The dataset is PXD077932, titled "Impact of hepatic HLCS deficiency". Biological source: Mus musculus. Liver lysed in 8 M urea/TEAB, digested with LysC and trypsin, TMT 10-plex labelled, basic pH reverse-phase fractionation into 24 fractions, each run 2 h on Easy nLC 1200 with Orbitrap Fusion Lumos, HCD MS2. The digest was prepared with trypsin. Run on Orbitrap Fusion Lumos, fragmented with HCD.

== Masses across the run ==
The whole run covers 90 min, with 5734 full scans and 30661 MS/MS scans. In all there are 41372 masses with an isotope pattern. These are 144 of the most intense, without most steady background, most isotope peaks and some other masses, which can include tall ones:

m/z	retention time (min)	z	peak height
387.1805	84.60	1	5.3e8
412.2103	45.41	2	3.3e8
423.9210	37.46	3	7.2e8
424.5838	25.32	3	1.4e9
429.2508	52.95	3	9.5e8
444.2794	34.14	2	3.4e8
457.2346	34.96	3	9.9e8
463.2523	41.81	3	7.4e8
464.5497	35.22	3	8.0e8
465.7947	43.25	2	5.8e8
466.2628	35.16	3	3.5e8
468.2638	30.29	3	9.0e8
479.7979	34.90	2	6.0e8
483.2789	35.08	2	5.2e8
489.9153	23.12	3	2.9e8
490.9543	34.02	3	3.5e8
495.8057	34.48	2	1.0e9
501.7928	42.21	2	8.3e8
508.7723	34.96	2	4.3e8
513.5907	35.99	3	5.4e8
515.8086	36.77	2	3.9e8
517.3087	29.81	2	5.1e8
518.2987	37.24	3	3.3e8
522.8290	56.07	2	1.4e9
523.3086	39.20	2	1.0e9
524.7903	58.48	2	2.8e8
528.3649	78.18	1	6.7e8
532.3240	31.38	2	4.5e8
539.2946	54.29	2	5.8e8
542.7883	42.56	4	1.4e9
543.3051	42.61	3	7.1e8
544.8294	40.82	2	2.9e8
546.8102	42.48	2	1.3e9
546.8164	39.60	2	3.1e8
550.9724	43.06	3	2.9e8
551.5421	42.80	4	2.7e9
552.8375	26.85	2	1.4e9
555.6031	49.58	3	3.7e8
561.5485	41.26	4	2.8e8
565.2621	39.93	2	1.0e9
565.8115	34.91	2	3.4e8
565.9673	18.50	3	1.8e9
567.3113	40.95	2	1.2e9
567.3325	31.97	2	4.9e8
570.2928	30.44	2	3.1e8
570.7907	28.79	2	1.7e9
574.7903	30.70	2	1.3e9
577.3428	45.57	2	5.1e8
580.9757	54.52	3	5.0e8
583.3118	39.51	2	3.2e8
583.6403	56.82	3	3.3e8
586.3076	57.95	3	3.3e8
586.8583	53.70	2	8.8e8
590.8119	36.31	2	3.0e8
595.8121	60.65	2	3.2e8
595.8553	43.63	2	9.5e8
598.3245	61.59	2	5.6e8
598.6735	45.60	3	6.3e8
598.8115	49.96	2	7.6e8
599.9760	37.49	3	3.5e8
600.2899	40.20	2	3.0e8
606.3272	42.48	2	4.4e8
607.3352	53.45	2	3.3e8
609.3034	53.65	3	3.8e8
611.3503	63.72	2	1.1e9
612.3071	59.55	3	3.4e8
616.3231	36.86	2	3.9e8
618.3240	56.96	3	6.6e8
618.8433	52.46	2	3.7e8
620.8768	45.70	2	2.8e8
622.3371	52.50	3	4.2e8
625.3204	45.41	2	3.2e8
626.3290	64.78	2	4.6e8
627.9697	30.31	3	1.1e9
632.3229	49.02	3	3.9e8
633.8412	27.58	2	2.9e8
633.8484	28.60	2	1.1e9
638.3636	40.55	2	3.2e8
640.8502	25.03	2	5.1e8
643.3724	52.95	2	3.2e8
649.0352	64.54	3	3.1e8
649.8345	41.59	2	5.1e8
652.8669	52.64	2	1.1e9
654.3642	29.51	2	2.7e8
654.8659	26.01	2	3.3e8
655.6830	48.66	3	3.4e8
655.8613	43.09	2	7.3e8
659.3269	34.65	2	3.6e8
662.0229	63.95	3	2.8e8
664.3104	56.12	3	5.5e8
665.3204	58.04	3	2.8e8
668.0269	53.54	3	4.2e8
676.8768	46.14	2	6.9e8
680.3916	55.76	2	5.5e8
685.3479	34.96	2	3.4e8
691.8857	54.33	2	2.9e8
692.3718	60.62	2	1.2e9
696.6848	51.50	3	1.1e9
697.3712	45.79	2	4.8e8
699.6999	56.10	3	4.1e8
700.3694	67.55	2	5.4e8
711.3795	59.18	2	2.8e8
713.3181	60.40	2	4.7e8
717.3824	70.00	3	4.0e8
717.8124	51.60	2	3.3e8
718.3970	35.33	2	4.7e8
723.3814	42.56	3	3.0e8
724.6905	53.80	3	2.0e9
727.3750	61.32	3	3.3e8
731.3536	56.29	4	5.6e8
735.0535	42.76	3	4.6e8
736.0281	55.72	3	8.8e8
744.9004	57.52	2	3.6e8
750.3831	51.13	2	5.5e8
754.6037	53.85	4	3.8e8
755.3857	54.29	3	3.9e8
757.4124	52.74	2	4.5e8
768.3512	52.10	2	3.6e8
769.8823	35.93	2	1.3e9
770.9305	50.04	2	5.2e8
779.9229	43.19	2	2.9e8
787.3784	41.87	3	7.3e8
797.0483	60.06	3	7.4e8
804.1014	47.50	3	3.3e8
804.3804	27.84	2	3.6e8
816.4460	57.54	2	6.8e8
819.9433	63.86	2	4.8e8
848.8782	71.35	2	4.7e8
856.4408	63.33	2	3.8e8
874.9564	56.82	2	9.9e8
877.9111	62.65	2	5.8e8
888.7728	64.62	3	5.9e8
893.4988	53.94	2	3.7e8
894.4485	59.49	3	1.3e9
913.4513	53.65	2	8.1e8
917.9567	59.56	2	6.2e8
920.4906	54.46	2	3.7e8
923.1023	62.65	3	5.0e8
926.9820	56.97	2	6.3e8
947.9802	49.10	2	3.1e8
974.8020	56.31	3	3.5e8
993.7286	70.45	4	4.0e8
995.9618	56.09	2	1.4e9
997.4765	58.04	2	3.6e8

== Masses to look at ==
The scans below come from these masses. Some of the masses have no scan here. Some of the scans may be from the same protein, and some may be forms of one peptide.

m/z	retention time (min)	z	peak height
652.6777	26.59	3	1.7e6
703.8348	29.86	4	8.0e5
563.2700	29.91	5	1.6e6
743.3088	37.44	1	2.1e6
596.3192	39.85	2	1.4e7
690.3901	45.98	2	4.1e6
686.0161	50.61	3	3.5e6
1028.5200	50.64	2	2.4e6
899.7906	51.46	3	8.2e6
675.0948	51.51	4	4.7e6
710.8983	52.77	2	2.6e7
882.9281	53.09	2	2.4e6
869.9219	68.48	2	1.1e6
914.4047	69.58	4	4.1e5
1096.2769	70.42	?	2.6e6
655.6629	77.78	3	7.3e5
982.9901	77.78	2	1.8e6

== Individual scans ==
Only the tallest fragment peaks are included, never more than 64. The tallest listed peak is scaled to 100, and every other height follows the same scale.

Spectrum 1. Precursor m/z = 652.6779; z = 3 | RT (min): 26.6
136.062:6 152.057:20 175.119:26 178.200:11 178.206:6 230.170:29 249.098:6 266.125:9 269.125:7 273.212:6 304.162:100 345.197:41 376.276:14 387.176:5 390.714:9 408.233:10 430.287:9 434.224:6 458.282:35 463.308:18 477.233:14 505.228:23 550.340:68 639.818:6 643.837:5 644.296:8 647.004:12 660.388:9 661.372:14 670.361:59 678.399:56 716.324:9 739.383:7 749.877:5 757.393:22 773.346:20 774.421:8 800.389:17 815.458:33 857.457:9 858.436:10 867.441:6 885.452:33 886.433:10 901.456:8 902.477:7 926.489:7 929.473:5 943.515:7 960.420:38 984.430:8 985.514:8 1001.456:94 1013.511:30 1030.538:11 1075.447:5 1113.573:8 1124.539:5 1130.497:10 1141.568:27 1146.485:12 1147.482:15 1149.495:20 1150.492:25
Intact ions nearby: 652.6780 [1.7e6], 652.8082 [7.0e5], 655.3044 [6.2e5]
Identified fragments: 376.276: y1, 463.308: y2, 550.340: y3, 678.399: y4, 815.458: y5, 408.233: y5++, 943.515: y6, 643.837: y9++, 749.877: y11++, 345.197: b1, 458.282: b2, 670.361: b4, 757.393: b5, 885.452: b6, 1013.511: b7, 1141.568: b8, 639.818: b9++, 660.388: y4-H2O, 661.372: y4-NH3, 926.489: y6-NH3, 739.383: b5-H2O, 867.441: b6-H2O, 1124.539: b8-NH3, 430.287: a2, 857.457: a6, 985.514: a7, 1113.573: a8, 647.004: p-NH3+++, 266.125: QH internal, 230.170: whole tag
Assignment: (+229.16)-DLPDSQQQHQSSK(+229.16)
Match probability: 0.99
Could also be: none found
Another precursor seems to contribute: (+229.16)-DC(+57.02)PNGLDER/2 at m/z 652.81, with 175.119: y1, 304.162: y2, 505.228: b2, 716.324: b4, 773.346: b5, 800.389: y7, 886.433: b6, 960.420: y8, 1001.456: b7, 1130.497: b8

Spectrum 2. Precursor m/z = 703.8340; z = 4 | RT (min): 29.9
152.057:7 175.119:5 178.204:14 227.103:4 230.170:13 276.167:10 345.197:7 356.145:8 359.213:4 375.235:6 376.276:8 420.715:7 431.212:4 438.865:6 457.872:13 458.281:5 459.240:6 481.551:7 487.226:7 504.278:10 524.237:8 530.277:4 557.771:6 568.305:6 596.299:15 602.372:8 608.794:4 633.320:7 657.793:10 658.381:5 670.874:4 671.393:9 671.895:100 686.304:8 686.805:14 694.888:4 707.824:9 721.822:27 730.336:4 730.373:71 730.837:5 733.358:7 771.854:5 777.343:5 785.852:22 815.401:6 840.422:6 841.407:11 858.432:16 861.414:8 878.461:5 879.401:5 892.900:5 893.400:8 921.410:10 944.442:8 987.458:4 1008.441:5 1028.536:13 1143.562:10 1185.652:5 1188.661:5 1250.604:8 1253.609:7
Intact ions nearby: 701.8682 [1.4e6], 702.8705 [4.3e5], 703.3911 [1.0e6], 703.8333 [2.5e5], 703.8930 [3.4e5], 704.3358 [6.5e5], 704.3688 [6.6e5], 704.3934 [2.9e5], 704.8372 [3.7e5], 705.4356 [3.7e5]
Identified fragments: 175.119: y1, 375.235: y3, 504.278: y4, 633.320: y5, 730.373: y6, 858.432: y7, 1028.536: y9, 1143.562: y10, 345.197: b1, 459.240: b2, 596.299: b3, 733.358: b4, 861.414: b5, 431.212: b5++, 657.793: b10++, 438.865: b10+++, 686.304: b11++, 457.872: b11+++, 721.822: b12++, 481.551: b12+++, 785.852: b13++, 524.237: b13+++, 892.900: b15++, 921.410: b16++, 840.422: y7-H2O, 841.407: y7-NH3, 420.715: y7-H2O++, 987.458: b7-H2O, 777.343: b13-NH3++, 568.305: a3, 227.103: PE internal, 356.145: PEE internal, 230.170: whole tag, 893.400: b15++ isotope
Assignment: (+229.16)-DNHHQGSHGDGAQVN(+0.98)GIQPEEISR
Match probability: 0.99
Could also be: none found

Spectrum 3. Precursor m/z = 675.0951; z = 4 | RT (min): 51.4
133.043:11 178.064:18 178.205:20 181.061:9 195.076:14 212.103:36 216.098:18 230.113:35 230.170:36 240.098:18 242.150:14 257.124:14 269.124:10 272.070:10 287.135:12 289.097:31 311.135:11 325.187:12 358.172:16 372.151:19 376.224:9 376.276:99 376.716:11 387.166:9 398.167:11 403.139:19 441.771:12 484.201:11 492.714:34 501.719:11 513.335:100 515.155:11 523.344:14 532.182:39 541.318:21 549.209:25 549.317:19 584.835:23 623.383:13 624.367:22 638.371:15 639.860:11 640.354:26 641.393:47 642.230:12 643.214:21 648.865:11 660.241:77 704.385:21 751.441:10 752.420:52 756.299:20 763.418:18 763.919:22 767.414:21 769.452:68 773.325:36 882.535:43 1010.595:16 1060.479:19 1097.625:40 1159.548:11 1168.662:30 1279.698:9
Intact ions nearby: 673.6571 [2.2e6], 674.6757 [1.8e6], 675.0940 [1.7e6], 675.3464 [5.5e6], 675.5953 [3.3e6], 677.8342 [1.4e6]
Identified fragments: 376.276: y1, 513.335: y2, 641.393: y3, 769.452: y4, 882.535: y5, 441.771: y5++, 1010.595: y6, 1097.625: y7, 549.317: y7++, 1168.662: y8, 584.835: y8++, 648.865: y9++, 763.418: y11++, 289.097: b2, 403.139: b3, 532.182: b4, 660.241: b5, 773.325: b6, 623.383: y3-H2O, 624.367: y3-NH3, 751.441: y4-H2O, 752.420: y4-NH3, 376.716: y4-NH3++, 1279.698: y9-NH3, 639.860: y9-H2O++, 640.354: y9-NH3++, 704.385: y10-NH3++, 272.070: b2-NH3, 515.155: b4-NH3, 642.230: b5-H2O, 643.214: b5-NH3, 756.299: b6-NH3, 133.043: a1, 212.103: QT-H2O internal, 216.098: SQ internal, 230.113: QT internal, 242.150: QL internal, 257.124: QQ internal, 269.124: QAS-H2O internal, 287.135: QAS internal, 358.172: TQQ internal, 372.151: QNE internal, 230.170: whole tag, 763.919: y11++ isotope
Assignment: C(+57.02)QNEQLQTAVTQQASQIQQHK(+229.16)
Match probability: 0.99
Could also be: none found

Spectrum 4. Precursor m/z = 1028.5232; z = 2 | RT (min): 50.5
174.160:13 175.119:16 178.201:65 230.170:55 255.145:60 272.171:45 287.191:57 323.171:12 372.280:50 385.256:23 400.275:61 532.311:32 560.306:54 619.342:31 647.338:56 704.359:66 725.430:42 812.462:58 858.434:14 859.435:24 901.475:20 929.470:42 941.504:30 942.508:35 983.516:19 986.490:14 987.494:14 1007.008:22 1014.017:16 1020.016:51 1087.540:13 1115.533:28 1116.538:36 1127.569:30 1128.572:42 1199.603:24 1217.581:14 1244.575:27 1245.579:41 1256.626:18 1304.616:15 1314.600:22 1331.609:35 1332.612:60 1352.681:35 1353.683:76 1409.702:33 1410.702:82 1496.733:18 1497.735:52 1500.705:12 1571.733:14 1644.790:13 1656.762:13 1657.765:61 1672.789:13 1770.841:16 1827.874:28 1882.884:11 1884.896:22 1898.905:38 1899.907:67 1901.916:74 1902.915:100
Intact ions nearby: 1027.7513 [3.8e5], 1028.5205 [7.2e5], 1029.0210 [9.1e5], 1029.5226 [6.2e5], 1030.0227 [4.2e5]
Identified fragments: 175.119: y1, 272.171: y2, 385.256: y3, 725.430: y7, 812.462: y8, 941.504: y9, 1127.569: y11, 1352.681: y14, 1409.702: y15, 1496.733: y16, 1656.762: y17, 287.191: b1, 400.275: b2, 560.306: b3, 647.338: b4, 704.359: b5, 858.434: b7, 929.470: b8, 986.490: b9, 1115.533: b10, 1244.575: b11, 1331.609: b12, 255.145: y2-NH3, 372.280: a2, 532.311: a3, 619.342: a4, 901.475: a8, 1087.540: a10, 230.170: whole tag, 942.508: y9 isotope, 987.494: b9 isotope, 1116.538: b10 isotope, 1128.572: y11 isotope
Assignment: (+229.16)-GLC(+57.02)SGPGAGEESPAATLPR
Match probability: 0.99
Could also be: none found

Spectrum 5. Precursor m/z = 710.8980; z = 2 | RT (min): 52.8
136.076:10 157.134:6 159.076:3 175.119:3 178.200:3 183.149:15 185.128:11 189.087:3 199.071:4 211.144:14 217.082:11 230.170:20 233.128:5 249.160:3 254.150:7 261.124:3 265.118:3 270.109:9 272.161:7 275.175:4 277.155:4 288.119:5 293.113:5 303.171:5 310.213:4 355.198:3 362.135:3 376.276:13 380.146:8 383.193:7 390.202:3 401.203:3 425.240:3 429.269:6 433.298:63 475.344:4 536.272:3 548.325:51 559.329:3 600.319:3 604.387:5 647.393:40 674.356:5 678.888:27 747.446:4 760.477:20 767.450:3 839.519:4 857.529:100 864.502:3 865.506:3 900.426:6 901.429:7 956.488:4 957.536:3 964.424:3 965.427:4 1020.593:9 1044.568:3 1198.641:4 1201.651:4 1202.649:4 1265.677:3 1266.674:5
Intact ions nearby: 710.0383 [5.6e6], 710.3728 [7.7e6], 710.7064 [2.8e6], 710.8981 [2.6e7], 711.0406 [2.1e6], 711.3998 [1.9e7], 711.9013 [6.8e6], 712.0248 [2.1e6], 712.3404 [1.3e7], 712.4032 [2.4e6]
Identified fragments: 376.276: y1, 747.446: y4, 559.329: b3, 674.356: b4, 230.170: whole tag
Assignment: (+229.16)-TIDDLEEK(+229.16)
Match probability: 0.85
Could also be: another sequence or form (0.15)

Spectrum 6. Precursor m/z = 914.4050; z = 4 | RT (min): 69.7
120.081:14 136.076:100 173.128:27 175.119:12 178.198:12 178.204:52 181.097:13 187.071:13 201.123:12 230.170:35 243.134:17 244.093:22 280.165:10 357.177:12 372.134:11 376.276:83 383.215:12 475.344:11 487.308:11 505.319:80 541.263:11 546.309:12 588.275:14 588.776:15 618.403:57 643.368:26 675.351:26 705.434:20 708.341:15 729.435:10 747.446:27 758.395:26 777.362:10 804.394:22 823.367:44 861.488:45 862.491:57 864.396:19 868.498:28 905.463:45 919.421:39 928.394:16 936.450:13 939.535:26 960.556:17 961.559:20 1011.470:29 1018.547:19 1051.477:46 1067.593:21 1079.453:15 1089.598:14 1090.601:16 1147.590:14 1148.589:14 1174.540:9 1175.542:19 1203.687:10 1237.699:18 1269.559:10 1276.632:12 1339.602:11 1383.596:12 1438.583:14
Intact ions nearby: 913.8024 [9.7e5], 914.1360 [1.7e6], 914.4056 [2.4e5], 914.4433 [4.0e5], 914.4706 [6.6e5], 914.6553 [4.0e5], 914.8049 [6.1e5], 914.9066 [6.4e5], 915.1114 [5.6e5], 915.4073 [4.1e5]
Identified fragments: 175.119: y1, 928.394: y7, 708.341: b4, 823.367: b5, 936.450: b6, 1051.477: b7, 1269.559: b9, 1383.596: b10, 777.362: y6-CH4SO, 864.396: y7-CH4SO, 1011.470: y8-CH4SO, 1339.602: y12-CH4SO, 120.081: imm. F, 136.076: imm. Y, 230.170: whole tag
Assignment: (+229.16)-SEFDDIDMSNPNC(+57.02)VVIADAGEAFSYQNM(+15.99)NR
Match probability: 0.90
Could also be: none found

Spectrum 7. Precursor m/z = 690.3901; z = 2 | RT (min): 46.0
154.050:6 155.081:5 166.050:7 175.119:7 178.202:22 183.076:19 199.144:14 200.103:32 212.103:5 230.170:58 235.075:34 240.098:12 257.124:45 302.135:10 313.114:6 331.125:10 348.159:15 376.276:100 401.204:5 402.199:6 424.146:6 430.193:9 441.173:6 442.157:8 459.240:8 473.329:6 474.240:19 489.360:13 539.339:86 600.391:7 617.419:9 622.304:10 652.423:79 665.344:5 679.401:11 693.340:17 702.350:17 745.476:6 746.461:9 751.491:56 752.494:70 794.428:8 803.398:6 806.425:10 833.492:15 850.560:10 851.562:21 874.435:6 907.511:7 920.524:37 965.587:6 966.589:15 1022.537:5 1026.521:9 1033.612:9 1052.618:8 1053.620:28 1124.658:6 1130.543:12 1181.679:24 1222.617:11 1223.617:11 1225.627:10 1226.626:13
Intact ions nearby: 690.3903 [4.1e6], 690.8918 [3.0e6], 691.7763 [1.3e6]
Identified fragments: 376.276: y1, 539.339: y2, 652.423: y3, 751.491: y4, 850.560: y5, 965.587: y6, 1052.618: y7, 200.103: b2, 257.124: b3, 183.076: b2-NH3, 240.098: b3-NH3, 302.135: SDV internal, 331.125: GASD internal, 401.204: SDVV internal, 230.170: whole tag
Assignment: AQGASDVVLYK(+229.16)
Match probability: 0.99
Could also be: none found

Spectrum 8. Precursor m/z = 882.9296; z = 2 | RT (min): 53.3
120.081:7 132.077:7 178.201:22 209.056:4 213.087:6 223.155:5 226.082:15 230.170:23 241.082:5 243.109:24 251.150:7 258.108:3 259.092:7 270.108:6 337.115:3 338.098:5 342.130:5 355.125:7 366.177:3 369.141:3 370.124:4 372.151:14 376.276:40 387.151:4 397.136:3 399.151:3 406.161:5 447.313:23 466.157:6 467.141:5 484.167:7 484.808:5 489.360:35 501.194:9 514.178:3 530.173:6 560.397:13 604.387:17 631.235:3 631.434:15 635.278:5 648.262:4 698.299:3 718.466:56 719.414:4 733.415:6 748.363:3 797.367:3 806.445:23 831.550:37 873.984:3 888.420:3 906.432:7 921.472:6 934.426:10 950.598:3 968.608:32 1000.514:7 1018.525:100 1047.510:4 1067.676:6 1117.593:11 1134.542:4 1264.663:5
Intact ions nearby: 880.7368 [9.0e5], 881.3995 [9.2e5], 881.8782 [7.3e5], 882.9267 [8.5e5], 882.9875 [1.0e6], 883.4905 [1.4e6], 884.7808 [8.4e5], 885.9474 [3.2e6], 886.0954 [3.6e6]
Identified fragments: 376.276: y1, 489.360: y2, 604.387: y3, 719.414: y4, 806.445: y5, 921.472: y6, 1018.525: y7, 1117.593: y8, 1264.663: y9, 243.109: b2, 372.151: b3, 501.194: b4, 648.262: b5, 1000.514: y7-H2O, 226.082: b2-NH3, 355.125: b3-NH3, 484.167: b4-NH3, 631.235: b5-NH3, 213.087: PD internal, 241.082: EE-H2O internal, 258.108: QE internal, 259.092: EE internal, 369.141: QEE-H2O internal, 387.151: QEE internal, 406.161: EEF internal, 530.173: PDSDD internal, 120.081: imm. F, 230.170: whole tag
Assignment: NQEEFVPDSDDIK(+229.16)
Match probability: 0.99
Could also be: none found

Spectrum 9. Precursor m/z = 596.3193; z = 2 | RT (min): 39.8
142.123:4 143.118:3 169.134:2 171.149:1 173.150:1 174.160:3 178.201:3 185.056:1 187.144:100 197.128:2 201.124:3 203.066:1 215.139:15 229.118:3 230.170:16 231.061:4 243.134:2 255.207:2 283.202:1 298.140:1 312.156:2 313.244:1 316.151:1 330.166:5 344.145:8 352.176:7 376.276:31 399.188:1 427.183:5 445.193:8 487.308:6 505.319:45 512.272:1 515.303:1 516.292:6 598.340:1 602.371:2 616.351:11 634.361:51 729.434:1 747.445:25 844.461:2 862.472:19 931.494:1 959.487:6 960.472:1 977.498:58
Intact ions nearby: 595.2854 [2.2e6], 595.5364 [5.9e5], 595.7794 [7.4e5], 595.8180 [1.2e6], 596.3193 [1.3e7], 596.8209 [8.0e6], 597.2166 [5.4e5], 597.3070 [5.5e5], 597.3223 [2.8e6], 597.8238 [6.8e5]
Compared with scan 5, this peptide measures about 229.16 Da lighter. The peaks in common include that scan's y1 and y4. Moved by the same mass: that scan's b3 to 330.166, b4 to 445.193.
Identified fragments: 376.276: y1, 505.319: y2, 634.361: y3, 747.445: y4, 862.472: y5, 977.498: y6, 215.139: b2, 330.166: b3, 445.193: b4, 487.308: y2-H2O, 616.351: y3-H2O, 729.434: y4-H2O, 844.461: y5-H2O, 959.487: y6-H2O, 960.472: y6-NH3, 197.128: b2-H2O, 312.156: b3-H2O, 427.183: b4-H2O, 187.144: a2, 201.124: ID-CO internal, 203.066: DD-CO internal, 229.118: ID internal, 231.061: DD internal, 243.134: LE internal, 344.145: IDD internal, 230.170: whole tag
Assignment: TIDDLEEK(+229.16)
Match probability: 0.99
Could also be: none found

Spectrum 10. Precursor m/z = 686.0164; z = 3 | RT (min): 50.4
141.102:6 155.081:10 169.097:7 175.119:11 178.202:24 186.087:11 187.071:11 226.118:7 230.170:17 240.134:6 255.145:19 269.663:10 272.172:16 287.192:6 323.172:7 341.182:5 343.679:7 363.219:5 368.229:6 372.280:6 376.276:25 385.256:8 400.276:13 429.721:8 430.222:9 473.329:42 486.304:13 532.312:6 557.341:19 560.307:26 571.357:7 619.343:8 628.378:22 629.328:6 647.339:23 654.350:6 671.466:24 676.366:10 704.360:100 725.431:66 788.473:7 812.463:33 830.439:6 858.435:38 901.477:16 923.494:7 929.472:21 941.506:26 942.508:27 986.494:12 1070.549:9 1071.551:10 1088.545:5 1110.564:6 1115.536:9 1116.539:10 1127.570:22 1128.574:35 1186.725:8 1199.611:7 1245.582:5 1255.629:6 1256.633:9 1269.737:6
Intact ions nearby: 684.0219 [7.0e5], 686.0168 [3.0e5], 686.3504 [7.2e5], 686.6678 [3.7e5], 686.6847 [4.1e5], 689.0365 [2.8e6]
Same neutral mass as scan 4, at another charge and at about the same time. The peaks in common include scan 4's b10, y1, y2, y3, y7, y8, y9 and y11.
Identified fragments: 175.119: y1, 272.172: y2, 385.256: y3, 486.304: y4, 557.341: y5, 628.378: y6, 725.431: y7, 363.219: y7++, 812.463: y8, 941.506: y9, 1070.549: y10, 1127.570: y11, 1255.629: y13, 287.192: b1, 400.276: b2, 560.307: b3, 647.339: b4, 704.360: b5, 858.435: b7, 929.472: b8, 986.494: b9, 1115.536: b10, 255.145: y2-NH3, 368.229: y3-NH3, 923.494: y9-H2O, 629.328: b4-H2O, 372.280: a2, 532.312: a3, 619.343: a4, 676.366: a5, 830.439: a7, 901.477: a8, 141.102: PA-CO internal, 155.081: GP internal, 169.097: PA internal, 186.087: GAG internal, 187.071: GE internal, 226.118: PGA internal, 240.134: PAA internal, 341.182: PAAT internal, 230.170: whole tag, 942.508: y9 isotope, 1071.551: y10 isotope, 1116.539: b10 isotope, 1256.633: y13 isotope
Assignment: (+229.16)-GLC(+57.02)SGPGAGEESPAATLPR
Match probability: 0.99
Could also be: none found

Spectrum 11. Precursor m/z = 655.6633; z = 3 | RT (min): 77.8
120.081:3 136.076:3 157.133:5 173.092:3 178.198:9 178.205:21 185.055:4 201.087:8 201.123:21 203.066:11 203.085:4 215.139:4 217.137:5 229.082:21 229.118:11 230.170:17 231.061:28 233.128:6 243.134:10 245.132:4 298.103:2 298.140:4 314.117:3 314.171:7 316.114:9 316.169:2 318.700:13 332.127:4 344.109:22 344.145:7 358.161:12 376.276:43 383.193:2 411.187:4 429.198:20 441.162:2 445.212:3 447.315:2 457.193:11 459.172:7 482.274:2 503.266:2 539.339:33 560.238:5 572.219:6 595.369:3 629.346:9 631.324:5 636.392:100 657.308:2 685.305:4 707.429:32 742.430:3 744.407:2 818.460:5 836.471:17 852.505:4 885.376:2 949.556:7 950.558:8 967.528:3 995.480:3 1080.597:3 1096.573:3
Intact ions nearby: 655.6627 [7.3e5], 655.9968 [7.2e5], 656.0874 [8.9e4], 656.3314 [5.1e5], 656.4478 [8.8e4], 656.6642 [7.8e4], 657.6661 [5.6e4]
Identified fragments: 376.276: y1, 539.339: y2, 636.392: y3, 318.700: y3++, 707.429: y4, 836.471: y5, 949.556: y6, 1080.597: y7, 229.082: b2, 344.109: b3, 457.193: b4, 572.219: b5, 685.305: b6, 885.376: b8, 818.460: y5-H2O, 201.087: a2, 316.114: a3, 429.198: a4, 657.308: a6, 201.123: DI-CO internal, 203.066: DD-CO internal, 203.085: AM internal, 215.139: IE-CO internal, 217.137: ML-CO internal, 229.118: DI internal, 231.061: DD internal, 243.134: IE internal, 245.132: ML internal, 298.140: EAP internal, 314.117: EAM-H2O internal, 314.171: IEA internal, 316.169: AML internal, 332.127: EAM internal, 344.145: DDI internal, 358.161: DIE internal, 445.212: IEAM internal, 459.172: DDID internal, 136.076: imm. Y, 230.170: whole tag, 950.558: y6 isotope
Assignment: (+42.01)-ADDIDIEAMLEAPYK(+229.16)
Match probability: 0.99
Could also be: none found

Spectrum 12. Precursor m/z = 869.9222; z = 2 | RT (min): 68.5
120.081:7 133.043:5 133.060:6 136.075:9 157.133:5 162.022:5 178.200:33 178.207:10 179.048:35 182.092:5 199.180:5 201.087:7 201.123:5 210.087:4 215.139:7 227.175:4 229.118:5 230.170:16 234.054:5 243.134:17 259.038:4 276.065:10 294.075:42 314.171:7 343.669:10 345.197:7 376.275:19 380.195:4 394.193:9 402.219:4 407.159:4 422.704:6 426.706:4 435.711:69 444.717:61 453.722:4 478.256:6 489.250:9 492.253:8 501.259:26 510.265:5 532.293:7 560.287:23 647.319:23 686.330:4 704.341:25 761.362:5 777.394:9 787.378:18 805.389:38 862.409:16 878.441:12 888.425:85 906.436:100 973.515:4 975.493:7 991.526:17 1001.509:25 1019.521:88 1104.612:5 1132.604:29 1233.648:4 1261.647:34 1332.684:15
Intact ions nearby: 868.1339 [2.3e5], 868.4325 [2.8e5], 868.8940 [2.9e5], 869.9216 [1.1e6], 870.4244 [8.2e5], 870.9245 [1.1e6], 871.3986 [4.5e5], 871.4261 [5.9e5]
Identified fragments: 179.048: y1, 294.075: y2, 407.159: y3, 345.197: b1, 402.219: b2, 489.250: b3, 560.287: b4, 647.319: b5, 704.341: b6, 805.389: b7, 906.436: b8, 1019.521: b9, 1132.604: b10, 1261.647: b11, 1332.684: b12, 276.065: y2-H2O, 686.330: b6-H2O, 787.378: b7-H2O, 888.425: b8-H2O, 1001.509: b9-H2O, 532.293: a4, 777.394: a7, 878.441: a8, 991.526: a9, 1104.612: a10, 1233.648: a11, 199.180: LL-CO internal, 201.087: EA internal, 201.123: LD-CO internal, 215.139: TL internal, 227.175: LL internal, 229.118: LD internal, 243.134: LE internal, 314.171: LEA internal, 133.043: imm. C(cam), 230.170: whole tag
Assignment: (+229.16)-DGSASGTTLLEALDC(+57.02)
Match probability: 0.99
Could also be: none found

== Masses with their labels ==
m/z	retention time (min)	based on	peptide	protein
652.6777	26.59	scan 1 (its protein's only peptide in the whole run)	(+229.16)-DLPDSQQQHQSSK(+229.16)	Brd2 (rests on one peptide)
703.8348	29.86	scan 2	(+229.16)-DNHHQGSHGDGAQVN(+0.98)GIQPEEISR	Uso1
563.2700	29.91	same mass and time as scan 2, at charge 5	(+229.16)-DNHHQGSHGDGAQVN(+0.98)GIQPEEISR	Uso1
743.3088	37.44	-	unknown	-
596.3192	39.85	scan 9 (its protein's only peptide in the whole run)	TIDDLEEK(+229.16)	Tpm4 (rests on one peptide)
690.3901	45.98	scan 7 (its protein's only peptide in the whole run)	AQGASDVVLYK(+229.16)	Farsb (rests on one peptide)
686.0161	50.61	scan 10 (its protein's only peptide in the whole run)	(+229.16)-GLC(+57.02)SGPGAGEESPAATLPR	Pgrmc2 (rests on one peptide)
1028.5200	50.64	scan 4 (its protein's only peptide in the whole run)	(+229.16)-GLC(+57.02)SGPGAGEESPAATLPR	Pgrmc2 (rests on one peptide)
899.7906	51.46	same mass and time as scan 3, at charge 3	C(+57.02)QNEQLQTAVTQQASQIQQHK(+229.16)	Uso1
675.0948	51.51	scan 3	C(+57.02)QNEQLQTAVTQQASQIQQHK(+229.16)	Uso1
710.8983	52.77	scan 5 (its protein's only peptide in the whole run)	(+229.16)-TIDDLEEK(+229.16)	Tpm4 (rests on one peptide)
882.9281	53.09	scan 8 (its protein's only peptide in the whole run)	NQEEFVPDSDDIK(+229.16)	Inf2 (rests on one peptide)
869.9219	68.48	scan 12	(+229.16)-DGSASGTTLLEALDC(+57.02)	Eef1a1
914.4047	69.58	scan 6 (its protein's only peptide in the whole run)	(+229.16)-SEFDDIDMSNPNC(+57.02)VVIADAGEAFSYQNM(+15.99)NR	Lhpp (rests on one peptide)
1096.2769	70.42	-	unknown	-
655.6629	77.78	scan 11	(+42.01)-ADDIDIEAMLEAPYK(+229.16)	Rbm39
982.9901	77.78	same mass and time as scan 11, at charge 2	(+42.01)-ADDIDIEAMLEAPYK(+229.16)	Rbm39

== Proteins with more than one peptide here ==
- Scans 2 and 3: 2 peptides of General vesicular transport factor p115 (Uso1, Q9Z1Z0). These scans cover residues 678-698 and 711-734 of its 959 residues.